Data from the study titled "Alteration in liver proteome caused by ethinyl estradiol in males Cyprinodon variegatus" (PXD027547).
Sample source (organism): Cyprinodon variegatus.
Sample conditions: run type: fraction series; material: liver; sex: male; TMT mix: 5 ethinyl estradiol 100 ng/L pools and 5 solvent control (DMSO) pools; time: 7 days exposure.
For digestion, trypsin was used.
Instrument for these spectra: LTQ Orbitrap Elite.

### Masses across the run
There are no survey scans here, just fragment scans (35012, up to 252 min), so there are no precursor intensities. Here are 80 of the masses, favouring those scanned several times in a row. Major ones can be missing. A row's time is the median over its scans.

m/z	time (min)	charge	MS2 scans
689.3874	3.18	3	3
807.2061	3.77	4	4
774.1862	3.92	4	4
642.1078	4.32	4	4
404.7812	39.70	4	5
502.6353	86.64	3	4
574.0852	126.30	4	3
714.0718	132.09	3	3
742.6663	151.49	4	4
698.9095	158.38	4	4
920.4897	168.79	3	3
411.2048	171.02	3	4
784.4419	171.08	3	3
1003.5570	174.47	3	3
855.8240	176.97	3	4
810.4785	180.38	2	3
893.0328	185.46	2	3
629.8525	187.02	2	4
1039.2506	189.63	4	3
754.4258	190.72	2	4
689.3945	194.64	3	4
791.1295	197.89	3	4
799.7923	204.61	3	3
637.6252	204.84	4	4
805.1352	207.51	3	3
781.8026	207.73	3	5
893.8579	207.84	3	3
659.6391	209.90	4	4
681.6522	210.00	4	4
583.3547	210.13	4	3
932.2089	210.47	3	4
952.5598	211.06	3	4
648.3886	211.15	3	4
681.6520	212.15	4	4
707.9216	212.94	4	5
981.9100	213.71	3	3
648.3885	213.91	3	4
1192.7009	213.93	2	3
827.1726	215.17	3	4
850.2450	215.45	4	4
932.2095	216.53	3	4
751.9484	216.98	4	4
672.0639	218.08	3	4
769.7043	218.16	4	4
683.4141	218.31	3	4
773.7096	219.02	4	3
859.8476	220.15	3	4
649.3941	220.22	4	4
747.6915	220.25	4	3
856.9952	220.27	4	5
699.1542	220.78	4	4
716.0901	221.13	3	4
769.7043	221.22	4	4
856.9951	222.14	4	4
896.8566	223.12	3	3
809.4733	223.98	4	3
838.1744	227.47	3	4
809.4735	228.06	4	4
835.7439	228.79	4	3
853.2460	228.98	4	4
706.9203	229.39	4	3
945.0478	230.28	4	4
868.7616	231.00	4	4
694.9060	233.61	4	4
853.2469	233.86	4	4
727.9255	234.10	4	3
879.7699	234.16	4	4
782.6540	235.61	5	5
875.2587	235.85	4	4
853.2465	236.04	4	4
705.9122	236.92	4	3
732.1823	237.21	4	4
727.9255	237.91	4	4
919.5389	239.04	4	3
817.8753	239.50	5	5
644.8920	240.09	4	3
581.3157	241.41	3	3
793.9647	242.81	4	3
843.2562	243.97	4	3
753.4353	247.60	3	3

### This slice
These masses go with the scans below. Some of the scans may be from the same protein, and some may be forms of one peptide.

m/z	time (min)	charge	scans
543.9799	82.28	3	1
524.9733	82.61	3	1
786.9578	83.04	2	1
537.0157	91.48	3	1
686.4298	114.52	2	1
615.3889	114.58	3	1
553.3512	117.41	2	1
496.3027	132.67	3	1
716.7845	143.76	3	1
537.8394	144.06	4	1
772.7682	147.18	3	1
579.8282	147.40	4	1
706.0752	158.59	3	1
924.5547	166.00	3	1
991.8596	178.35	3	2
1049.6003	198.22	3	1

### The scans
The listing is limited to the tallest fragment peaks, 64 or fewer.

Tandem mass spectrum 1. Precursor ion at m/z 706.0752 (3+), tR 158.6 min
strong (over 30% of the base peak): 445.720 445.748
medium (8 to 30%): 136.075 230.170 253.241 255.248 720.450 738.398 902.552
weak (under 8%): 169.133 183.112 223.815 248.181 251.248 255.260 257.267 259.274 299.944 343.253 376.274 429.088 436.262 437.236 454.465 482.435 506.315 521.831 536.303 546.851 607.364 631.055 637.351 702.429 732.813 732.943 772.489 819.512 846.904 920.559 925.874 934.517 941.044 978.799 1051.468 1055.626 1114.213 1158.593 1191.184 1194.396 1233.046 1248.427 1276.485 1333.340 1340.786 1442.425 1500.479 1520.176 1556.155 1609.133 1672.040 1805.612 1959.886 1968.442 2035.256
Peak assignments: [(376.27, "y1 +K(tmt)"), (536.30, "y2 +C(cam)"), (637.35, "y3 +T"), (738.40, "y4 +T"), (934.52, "y6 +PV"), (343.25, "b1 +(tmt)-L"), (506.32, "b2 +Y"), (607.36, "b3 +T"), (720.45, "b4 +L"), (819.51, "b5 +V"), (920.56, "b6 +T"), (702.43, "b4-H2O"), (902.55, "b6-H2O"), (136.08, "imm Y"), (230.17, "whole tag")]
Candidate: (tmt)-LYTLVTYVPVTTC(cam)K(tmt) (high)

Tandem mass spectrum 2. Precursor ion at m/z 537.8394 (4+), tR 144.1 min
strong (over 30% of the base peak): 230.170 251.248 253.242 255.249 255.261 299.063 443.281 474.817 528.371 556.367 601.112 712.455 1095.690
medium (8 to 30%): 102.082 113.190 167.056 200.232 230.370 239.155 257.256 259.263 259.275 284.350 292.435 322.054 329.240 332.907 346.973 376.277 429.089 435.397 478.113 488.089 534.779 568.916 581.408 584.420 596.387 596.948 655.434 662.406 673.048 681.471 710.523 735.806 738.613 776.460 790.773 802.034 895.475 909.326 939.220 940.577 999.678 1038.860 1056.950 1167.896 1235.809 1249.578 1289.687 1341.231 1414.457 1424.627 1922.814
Peak assignments: [(376.28, "y1 +K(tmt)"), (474.82, "y4(2+) +TNK(tmt)"), (1095.69, "y5 +F"), (662.41, "y7(2+) +DI"), (329.24, "b1 +(tmt)-V"), (443.28, "b2 +N"), (556.37, "b3 +L"), (655.43, "b4 +V"), (712.46, "b5 +G"), (940.58, "b7 +ID"), (596.39, "y6-NH3(2+)"), (528.37, "a3"), (230.17, "whole tag")]
Candidate: (tmt)-VNLVGIDIFTNK(tmt)K(tmt) (high)

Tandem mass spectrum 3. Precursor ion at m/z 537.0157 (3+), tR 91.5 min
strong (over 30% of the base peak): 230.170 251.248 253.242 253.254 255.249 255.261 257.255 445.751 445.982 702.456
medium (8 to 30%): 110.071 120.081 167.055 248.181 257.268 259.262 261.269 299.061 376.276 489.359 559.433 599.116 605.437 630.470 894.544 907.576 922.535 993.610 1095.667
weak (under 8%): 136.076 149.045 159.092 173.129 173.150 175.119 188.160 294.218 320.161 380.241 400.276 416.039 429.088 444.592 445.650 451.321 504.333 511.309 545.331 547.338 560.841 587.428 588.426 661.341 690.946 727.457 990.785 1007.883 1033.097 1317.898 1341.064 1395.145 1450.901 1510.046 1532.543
Peak assignments: [(376.28, "y1 +K(tmt)"), (489.36, "y2 +L"), (588.43, "y3 +V"), (907.58, "y6 +GYV"), (587.43, "b1 +(tmt)-K(tmt)"), (294.22, "b1(2+)"), (702.46, "b2 +N(deam)"), (380.24, "b3(2+) +G"), (922.54, "b4 +Y"), (511.31, "b5(2+) +V"), (560.84, "b6(2+) +V"), (559.43, "a1"), (894.54, "a4"), (136.08, "imm Y"), (230.17, "whole tag")]
Candidate: (tmt)-K(tmt)N(deam)GYVVLK(tmt) (high)

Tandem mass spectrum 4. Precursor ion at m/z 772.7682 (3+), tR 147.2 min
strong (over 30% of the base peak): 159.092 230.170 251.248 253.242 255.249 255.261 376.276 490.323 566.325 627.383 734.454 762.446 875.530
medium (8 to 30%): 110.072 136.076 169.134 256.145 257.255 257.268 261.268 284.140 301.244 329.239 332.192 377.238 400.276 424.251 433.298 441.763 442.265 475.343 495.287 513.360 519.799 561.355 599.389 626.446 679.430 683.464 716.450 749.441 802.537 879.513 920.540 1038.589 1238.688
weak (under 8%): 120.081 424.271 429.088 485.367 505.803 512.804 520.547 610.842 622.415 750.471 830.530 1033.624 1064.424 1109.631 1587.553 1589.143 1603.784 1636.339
Peak assignments: [(376.28, "y1 +K(tmt)"), (475.34, "y2 +V"), (622.42, "y3 +F"), (679.43, "y4 +G"), (750.47, "y5 +A"), (879.51, "y6 +E"), (424.25, "b2 +(tmt)-GH"), (495.29, "b3 +A"), (566.33, "b4 +A"), (332.19, "b5(2+) +P"), (762.45, "b6 +V"), (875.53, "b7 +L"), (1038.59, "b8 +Y"), (519.80, "b8(2+)"), (1109.63, "b9 +A"), (734.45, "a6"), (110.07, "imm H"), (120.08, "imm F"), (136.08, "imm Y"), (159.09, "imm W"), (230.17, "whole tag")]
Candidate: (tmt)-GHAAPVLYAAWAEAGFVK(tmt) (high)

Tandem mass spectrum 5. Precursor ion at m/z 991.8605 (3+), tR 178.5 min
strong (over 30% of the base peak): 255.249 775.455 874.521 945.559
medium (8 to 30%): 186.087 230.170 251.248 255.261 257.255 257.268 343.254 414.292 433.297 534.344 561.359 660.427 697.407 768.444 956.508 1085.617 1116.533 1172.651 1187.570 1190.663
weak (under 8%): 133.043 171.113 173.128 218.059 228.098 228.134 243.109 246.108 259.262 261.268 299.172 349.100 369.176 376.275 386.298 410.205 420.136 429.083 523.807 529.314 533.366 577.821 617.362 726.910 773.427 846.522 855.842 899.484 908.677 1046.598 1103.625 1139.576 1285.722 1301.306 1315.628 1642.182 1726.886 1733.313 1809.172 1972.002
Peak assignments: [(376.28, "y1 +K(tmt)"), (433.30, "y2 +G"), (534.34, "y3 +T"), (697.41, "y4 +Y"), (768.44, "y5 +A"), (899.48, "y6 +M"), (956.51, "y7 +G"), (1116.53, "y8 +C(cam)"), (1187.57, "y9 +A"), (1315.63, "y11 +GA"), (343.25, "b1 +(tmt)-L"), (414.29, "b2 +A"), (561.36, "b3 +F"), (660.43, "b4 +V"), (775.46, "b5 +D"), (874.52, "b6 +V"), (945.56, "b7 +A"), (1046.60, "b8 +T"), (1103.63, "b9 +G"), (1190.66, "b10 +S"), (1085.62, "b9-H2O"), (1172.65, "b10-H2O"), (1285.72, "b11-H2O"), (386.30, "a2"), (533.37, "a3"), (846.52, "a6"), (171.11, "int VA"), (186.09, "int GQ"), (218.06, "int C(cam)G"), (228.10, "int TGS-H2O"), (228.13, "int GLG"), (243.11, "int GQG"), (246.11, "int TGS"), (299.17, "int LGQ"), (349.10, "int C(cam)GM"), (420.14, "int AC(cam)GM"), (133.04, "imm C(cam)"), (230.17, "whole tag")]
Candidate: (tmt)-LAFVDVATGSLGQGLGAAC(cam)GMAYTGK(tmt) (high)

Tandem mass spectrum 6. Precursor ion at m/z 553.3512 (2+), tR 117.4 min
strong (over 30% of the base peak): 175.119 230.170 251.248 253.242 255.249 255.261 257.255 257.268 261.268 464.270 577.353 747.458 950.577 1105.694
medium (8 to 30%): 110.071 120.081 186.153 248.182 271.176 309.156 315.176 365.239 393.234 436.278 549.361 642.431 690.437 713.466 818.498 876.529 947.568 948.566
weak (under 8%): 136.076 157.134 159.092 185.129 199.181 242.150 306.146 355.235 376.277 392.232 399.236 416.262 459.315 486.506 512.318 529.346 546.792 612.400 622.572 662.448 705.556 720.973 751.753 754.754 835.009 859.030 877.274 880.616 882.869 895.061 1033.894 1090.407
Peak assignments: [(175.12, "y1 +R"), (416.26, "y4 +GAL"), (529.35, "y5 +I"), (642.43, "y6 +L"), (713.47, "y7 +A"), (393.23, "b1 +(tmt)-Y"), (464.27, "b2 +A"), (577.35, "b3 +L"), (690.44, "b4 +I"), (747.46, "b5 +G"), (818.50, "b6 +A"), (271.18, "y2-NH3"), (399.24, "y4-NH3"), (512.32, "y5-NH3"), (365.24, "a1"), (436.28, "a2"), (549.36, "a3"), (662.45, "a4"), (1105.69, "prec"), (242.15, "int IGA"), (355.24, "int ALIG"), (136.08, "imm Y"), (230.17, "whole tag")]
Candidate: (tmt)-YALIGALR (high)

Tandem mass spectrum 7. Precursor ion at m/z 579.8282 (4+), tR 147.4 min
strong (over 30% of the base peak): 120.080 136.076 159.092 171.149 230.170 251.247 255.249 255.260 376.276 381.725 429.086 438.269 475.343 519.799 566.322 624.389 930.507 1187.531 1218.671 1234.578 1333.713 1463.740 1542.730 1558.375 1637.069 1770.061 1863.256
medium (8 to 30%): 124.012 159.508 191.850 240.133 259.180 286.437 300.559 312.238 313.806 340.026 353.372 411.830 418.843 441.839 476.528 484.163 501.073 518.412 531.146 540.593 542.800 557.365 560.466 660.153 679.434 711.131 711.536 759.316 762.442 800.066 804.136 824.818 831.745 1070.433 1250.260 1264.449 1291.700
Same neutral mass as scan 4, at another charge and at about the same time. Recurring here: scan 4's b4, b6, b8(2+), y1, y2 and y4.
Peak assignments: [(376.28, "y1 +K(tmt)"), (475.34, "y2 +V"), (679.43, "y4 +GF"), (566.32, "b4"), (762.44, "b6 +PV"), (381.73, "b6(2+)"), (438.27, "b7(2+) +L"), (519.80, "b8(2+) +Y"), (240.13, "int AAP"), (120.08, "imm F"), (136.08, "imm Y"), (159.09, "imm W"), (230.17, "whole tag")]
Candidate: (tmt)-GHAAPVLYAAWAEAGFVK(tmt) (fairly high)

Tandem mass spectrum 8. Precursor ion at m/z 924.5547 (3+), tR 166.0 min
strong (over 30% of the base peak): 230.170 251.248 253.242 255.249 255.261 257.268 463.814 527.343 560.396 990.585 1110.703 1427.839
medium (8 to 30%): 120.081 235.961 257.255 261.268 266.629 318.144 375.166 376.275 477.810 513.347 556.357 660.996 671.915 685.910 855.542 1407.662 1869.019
Peak assignments: [(376.28, "y1 +K(tmt)"), (560.40, "y3 +AL"), (990.59, "y7"), (855.54, "b4"), (477.81, "b5(2+) +V"), (527.34, "b6(2+) +V"), (1110.70, "b7 +G"), (685.91, "b9(2+) +PY"), (1427.84, "b10 +G"), (318.14, "int GPY"), (375.17, "int GPYG"), (120.08, "imm F"), (230.17, "whole tag")]
Candidate: (tmt)-K(tmt)GPNVVGPYGLLQPFADALK(tmt) (fairly high)

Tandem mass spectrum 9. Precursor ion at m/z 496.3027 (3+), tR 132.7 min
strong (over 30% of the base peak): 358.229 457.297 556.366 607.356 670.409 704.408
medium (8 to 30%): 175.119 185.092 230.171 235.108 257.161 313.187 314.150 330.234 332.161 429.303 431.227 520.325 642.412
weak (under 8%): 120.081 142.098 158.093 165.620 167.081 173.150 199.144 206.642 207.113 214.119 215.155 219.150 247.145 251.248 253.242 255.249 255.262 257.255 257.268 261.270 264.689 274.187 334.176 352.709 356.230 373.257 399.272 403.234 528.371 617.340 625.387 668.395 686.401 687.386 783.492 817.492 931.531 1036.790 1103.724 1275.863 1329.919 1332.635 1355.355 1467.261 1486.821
Peak assignments: [(175.12, "y1 +R"), (274.19, "y2 +V"), (373.26, "y3 +V"), (520.33, "y4 +F"), (607.36, "y5 +S"), (704.41, "y6 +P"), (352.71, "y6(2+)"), (817.49, "y7 +I"), (931.53, "y8 +N"), (358.23, "b1 +(tmt)-Q"), (457.30, "b2 +V"), (556.37, "b3 +V"), (670.41, "b4 +N"), (783.49, "b5 +I"), (158.09, "y1-NH3"), (257.16, "y2-NH3"), (356.23, "y3-NH3"), (686.40, "y6-H2O"), (687.39, "y6-NH3"), (330.23, "a1"), (429.30, "a2"), (528.37, "a3"), (642.41, "a4"), (167.08, "int PS-H2O"), (185.09, "int PS"), (199.14, "int VV"), (207.11, "int SF-CO"), (214.12, "int VN"), (219.15, "int FV-CO"), (235.11, "int SF"), (247.15, "int FV"), (313.19, "int VVN"), (314.15, "int PSF-H2O"), (332.16, "int PSF"), (334.18, "int SFV"), (431.23, "int PSFV"), (120.08, "imm F"), (230.17, "whole tag")]
Candidate: (tmt)-QVVNIPSFVVR (high)

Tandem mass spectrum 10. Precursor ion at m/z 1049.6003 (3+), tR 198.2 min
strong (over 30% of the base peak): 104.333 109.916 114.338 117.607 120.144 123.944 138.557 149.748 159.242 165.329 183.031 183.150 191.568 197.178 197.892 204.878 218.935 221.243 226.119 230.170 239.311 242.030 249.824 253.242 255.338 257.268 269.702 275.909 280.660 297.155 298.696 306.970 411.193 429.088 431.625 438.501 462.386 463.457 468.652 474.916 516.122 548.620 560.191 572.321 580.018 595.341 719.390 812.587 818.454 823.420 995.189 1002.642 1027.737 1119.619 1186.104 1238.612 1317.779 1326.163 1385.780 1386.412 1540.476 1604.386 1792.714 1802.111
Peak assignments: [(1317.78, "y11"), (572.32, "b3 +(tmt)-DLN"), (719.39, "b4 +F"), (818.45, "b5 +V"), (1119.62, "b8 +TIS"), (230.17, "whole tag")]
Candidate: (tmt)-DLNFVTISSPLATQIPQAVGAAYALK(tmt) (low)

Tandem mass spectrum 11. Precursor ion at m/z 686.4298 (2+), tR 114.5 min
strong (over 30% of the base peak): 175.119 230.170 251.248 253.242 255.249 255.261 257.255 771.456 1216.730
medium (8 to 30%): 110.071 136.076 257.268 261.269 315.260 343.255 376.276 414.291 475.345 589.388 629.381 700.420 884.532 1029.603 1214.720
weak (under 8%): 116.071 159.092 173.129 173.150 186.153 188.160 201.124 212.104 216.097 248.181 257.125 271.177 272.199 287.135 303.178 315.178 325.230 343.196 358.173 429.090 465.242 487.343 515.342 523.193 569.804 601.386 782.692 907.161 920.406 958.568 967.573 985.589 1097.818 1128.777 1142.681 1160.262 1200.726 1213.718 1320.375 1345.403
Peak assignments: [(175.12, "y1 +R"), (958.57, "y9"), (1029.60, "y10 +A"), (343.26, "b1 +(tmt)-L"), (414.29, "b2 +A"), (515.34, "b3 +T"), (629.38, "b4 +N"), (700.42, "b5 +A"), (771.46, "b6 +A"), (884.53, "b7 +I"), (985.59, "b8 +T"), (271.18, "y2-NH3"), (967.57, "b8-H2O"), (315.26, "a1"), (487.34, "a3"), (601.39, "a4"), (257.13, "int NAA"), (287.14, "int ATN"), (358.17, "int ATNA"), (230.17, "whole tag")]
Candidate: (tmt)-LATNAAITVLR (high)

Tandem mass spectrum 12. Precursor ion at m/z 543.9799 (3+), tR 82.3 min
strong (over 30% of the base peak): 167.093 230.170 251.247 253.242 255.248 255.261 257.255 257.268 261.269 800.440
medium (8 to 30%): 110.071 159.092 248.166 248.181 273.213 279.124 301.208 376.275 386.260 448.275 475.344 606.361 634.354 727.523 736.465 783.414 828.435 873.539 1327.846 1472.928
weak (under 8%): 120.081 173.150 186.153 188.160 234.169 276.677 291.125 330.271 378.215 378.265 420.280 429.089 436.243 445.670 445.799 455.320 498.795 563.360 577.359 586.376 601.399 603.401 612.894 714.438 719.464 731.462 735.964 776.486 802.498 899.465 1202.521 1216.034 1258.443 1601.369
Peak assignments: [(376.28, "y1 +K(tmt)"), (475.34, "y2 +V"), (603.40, "y3 +Q"), (731.46, "y4 +Q"), (802.50, "y5 +A"), (498.80, "y6(2+) +H(cam)"), (301.21, "b1 +(tmt)-A"), (448.28, "b2 +F"), (634.35, "b3 +W"), (828.44, "b4 +H(cam)"), (899.47, "b5 +A"), (586.38, "y3-NH3"), (714.44, "y4-NH3"), (273.21, "a1"), (420.28, "a2"), (606.36, "a3"), (800.44, "a4"), (110.07, "imm H"), (120.08, "imm F"), (159.09, "imm W"), (230.17, "whole tag")]
Candidate: (tmt)-AFWH(cam)AQQVK(tmt) (fairly high)

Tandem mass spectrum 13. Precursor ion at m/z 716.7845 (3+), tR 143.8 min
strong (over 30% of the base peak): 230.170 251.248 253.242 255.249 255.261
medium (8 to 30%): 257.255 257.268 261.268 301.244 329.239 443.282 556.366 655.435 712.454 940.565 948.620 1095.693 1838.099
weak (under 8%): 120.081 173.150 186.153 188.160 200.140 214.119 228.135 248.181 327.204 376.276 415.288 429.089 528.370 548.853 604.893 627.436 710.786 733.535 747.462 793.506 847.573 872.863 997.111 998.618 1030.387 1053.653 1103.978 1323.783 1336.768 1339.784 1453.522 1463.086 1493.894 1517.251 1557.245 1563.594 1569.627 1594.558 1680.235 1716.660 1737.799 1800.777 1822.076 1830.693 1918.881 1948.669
The same neutral mass as scan 2, at another charge and at about the same time. Shared peaks include scan 2's b1, b2, b3, b4, b5, b7, y1 and y5.
Peak assignments: [(376.28, "y1 +K(tmt)"), (733.54, "y2 +K(tmt)"), (847.57, "y3 +N"), (948.62, "y4 +T"), (1095.69, "y5 +F"), (604.89, "y6(2+) +I"), (1493.89, "y9 +GID"), (747.46, "y9(2+)"), (329.24, "b1 +(tmt)-V"), (443.28, "b2 +N"), (556.37, "b3 +L"), (655.44, "b4 +V"), (712.45, "b5 +G"), (940.57, "b7 +ID"), (1053.65, "b8 +I"), (301.24, "a1"), (415.29, "a2"), (528.37, "a3"), (627.44, "a4"), (710.79, "prec-H2O(3+)"), (327.20, "int NLV"), (120.08, "imm F"), (230.17, "whole tag")]
Candidate: (tmt)-VNLVGIDIFTNK(tmt)K(tmt) (high)

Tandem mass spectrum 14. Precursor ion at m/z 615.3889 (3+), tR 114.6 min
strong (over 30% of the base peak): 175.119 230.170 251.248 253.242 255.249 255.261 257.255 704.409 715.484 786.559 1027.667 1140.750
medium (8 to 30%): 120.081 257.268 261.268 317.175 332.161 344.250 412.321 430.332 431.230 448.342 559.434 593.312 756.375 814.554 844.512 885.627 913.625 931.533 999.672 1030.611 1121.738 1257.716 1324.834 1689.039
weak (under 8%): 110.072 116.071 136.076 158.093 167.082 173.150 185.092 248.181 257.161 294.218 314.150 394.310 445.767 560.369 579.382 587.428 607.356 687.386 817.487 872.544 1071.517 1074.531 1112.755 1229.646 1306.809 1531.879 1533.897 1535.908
Relative to scan 9, the neutral mass is about 357.26 Da heavier. Recurring here: that scan's y1, y5, y6, y7 and y8. Moved by the same mass: that scan's b1 to 715.48 (b2 here), b2 to 814.55 (b3 here), b3 to 913.63 (b4 here), b4 to 1027.67 (b5 here), b5 to 1140.75 (b6 here).
Peak assignments: [(175.12, "y1 +R"), (607.36, "y5"), (704.41, "y6 +P"), (817.49, "y7 +I"), (931.53, "y8 +N"), (1030.61, "y9 +V"), (587.43, "b1 +(tmt)-K(tmt)"), (294.22, "b1(2+)"), (715.48, "b2 +Q"), (814.55, "b3 +V"), (913.63, "b4 +V"), (1027.67, "b5 +N"), (1140.75, "b6 +I"), (1324.83, "b8 +PS"), (158.09, "y1-NH3"), (257.16, "y2-NH3"), (687.39, "y6-NH3"), (559.43, "a1"), (786.56, "a3"), (885.63, "a4"), (999.67, "a5"), (1112.76, "a6"), (167.08, "int PS-H2O"), (185.09, "int PS"), (314.15, "int PSF-H2O"), (332.16, "int PSF"), (431.23, "int PSFV"), (120.08, "imm F"), (230.17, "whole tag")]
Candidate: (tmt)-K(tmt)QVVNIPSFVVR (high)

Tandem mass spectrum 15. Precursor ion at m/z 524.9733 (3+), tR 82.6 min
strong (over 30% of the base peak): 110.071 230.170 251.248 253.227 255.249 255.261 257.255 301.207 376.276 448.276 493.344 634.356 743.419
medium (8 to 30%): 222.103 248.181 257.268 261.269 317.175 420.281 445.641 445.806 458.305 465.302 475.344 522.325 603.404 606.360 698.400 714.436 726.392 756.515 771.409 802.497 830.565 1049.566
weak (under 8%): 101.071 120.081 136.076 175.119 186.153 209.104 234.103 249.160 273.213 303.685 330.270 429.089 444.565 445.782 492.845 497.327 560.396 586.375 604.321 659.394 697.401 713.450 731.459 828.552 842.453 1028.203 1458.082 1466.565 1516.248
Relative to scan 12, the neutral mass is about 57.02 Da lighter. The peaks in common include that scan's b1, b2, b3, y1, y2, y3, y4 and y5. Shifted by that mass: scan 12's b4 to 771.41, b5 to 842.45.
Peak assignments: [(376.28, "y1 +K(tmt)"), (475.34, "y2 +V"), (603.40, "y3 +Q"), (731.46, "y4 +Q"), (802.50, "y5 +A"), (301.21, "b1 +(tmt)-A"), (448.28, "b2 +F"), (634.36, "b3 +W"), (771.41, "b4 +H"), (842.45, "b5 +A"), (586.38, "y3-NH3"), (713.45, "y4-H2O"), (714.44, "y4-NH3"), (273.21, "a1"), (420.28, "a2"), (606.36, "a3"), (743.42, "a4"), (101.07, "imm Q"), (110.07, "imm H"), (120.08, "imm F"), (230.17, "whole tag")]
Candidate: (tmt)-AFWHAQQVK(tmt) (high)

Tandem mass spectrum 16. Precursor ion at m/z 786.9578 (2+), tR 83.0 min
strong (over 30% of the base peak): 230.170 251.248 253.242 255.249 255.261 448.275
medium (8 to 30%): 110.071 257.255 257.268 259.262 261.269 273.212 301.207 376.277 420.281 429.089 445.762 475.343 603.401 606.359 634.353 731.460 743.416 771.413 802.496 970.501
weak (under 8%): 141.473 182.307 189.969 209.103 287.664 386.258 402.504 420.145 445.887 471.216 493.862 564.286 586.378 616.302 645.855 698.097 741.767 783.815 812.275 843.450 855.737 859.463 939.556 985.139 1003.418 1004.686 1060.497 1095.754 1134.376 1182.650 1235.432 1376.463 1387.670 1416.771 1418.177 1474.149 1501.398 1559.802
Same neutral mass as scan 15, at another charge and at about the same time. The peaks in common include that scan's b2, b3, b4, y1, y2, y3, y4 and y5.
Peak assignments: [(376.28, "y1 +K(tmt)"), (475.34, "y2 +V"), (603.40, "y3 +Q"), (731.46, "y4 +Q"), (802.50, "y5 +A"), (939.56, "y6 +H"), (301.21, "b1 +(tmt)-A"), (448.28, "b2 +F"), (634.35, "b3 +W"), (771.41, "b4 +H"), (970.50, "b6 +AQ"), (586.38, "y3-NH3"), (273.21, "a1"), (420.28, "a2"), (606.36, "a3"), (743.42, "a4"), (471.22, "int FWH"), (110.07, "imm H"), (230.17, "whole tag")]
Candidate: (tmt)-AFWHAQQVK(tmt) (high)

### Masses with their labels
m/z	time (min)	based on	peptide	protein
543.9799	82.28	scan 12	(tmt)-AFWH(cam)AQQVK(tmt)	Transketolase (A0A3Q2CQS2)
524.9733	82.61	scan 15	(tmt)-AFWHAQQVK(tmt)	Transketolase (A0A3Q2CQS2)
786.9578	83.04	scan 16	(tmt)-AFWHAQQVK(tmt)	Transketolase (A0A3Q2CQS2)
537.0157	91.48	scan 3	(tmt)-K(tmt)N(deam)GYVVLK(tmt)	Eukaryotic translation initiation factor 5A (A0A3Q2D3X4)
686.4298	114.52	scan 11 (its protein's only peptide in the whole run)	(tmt)-LATNAAITVLR	T-complex protein 1 subunit theta (A0A3Q2GCH4) (rests on one peptide)
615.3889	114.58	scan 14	(tmt)-K(tmt)QVVNIPSFVVR	Small ribosomal subunit protein uS4 (A0A3Q2FMP9)
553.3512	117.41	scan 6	(tmt)-YALIGALR	ND1
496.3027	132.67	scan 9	(tmt)-QVVNIPSFVVR	Small ribosomal subunit protein uS4 (A0A3Q2FMP9)
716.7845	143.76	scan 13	(tmt)-VNLVGIDIFTNK(tmt)K(tmt)	Eukaryotic translation initiation factor 5A (A0A3Q2D3X4)
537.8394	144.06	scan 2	(tmt)-VNLVGIDIFTNK(tmt)K(tmt)	Eukaryotic translation initiation factor 5A (A0A3Q2D3X4)
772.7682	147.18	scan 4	(tmt)-GHAAPVLYAAWAEAGFVK(tmt)	Transketolase (A0A3Q2CQS2)
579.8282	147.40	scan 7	(tmt)-GHAAPVLYAAWAEAGFVK(tmt)	Transketolase (A0A3Q2CQS2)
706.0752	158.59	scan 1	(tmt)-LYTLVTYVPVTTC(cam)K(tmt)	Large ribosomal subunit protein eL31 (A0A3Q2E6W8)
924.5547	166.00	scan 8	(tmt)-K(tmt)GPNVVGPYGLLQPFADALK(tmt)	ND1
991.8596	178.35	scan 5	(tmt)-LAFVDVATGSLGQGLGAAC(cam)GMAYTGK(tmt)	Transketolase (A0A3Q2CQS2)
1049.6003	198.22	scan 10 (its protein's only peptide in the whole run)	(tmt)-DLNFVTISSPLATQIPQAVGAAYALK(tmt) (only a guess)	2-oxoisovalerate dehydrogenase subunit alpha (A0A3Q2FDY7), if the peptide is right (rests on one peptide)

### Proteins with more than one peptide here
- Scans 2, 3 and 13: 2 peptides of Eukaryotic translation initiation factor 5A (A0A3Q2D3X4). These scans cover residues 28-35 and 57-69 of its 156 residues.
- Scans 4, 5, 7, 12, 15 and 16: 3 peptides of Transketolase (A0A3Q2CQS2). These scans cover residues 76-93, 115-140 and 227-235 of its 626 residues.
- Scans 6 and 8: 2 peptides of NADH-ubiquinone oxidoreductase chain 1 (ND1, Q85TN6). These scans cover residues 41-60 and 133-140 of its 324 residues.
- Scans 9 and 14: 2 peptides of Small ribosomal subunit protein uS4 (A0A3Q2FMP9). These scans cover residues 139-150 of its 194 residues.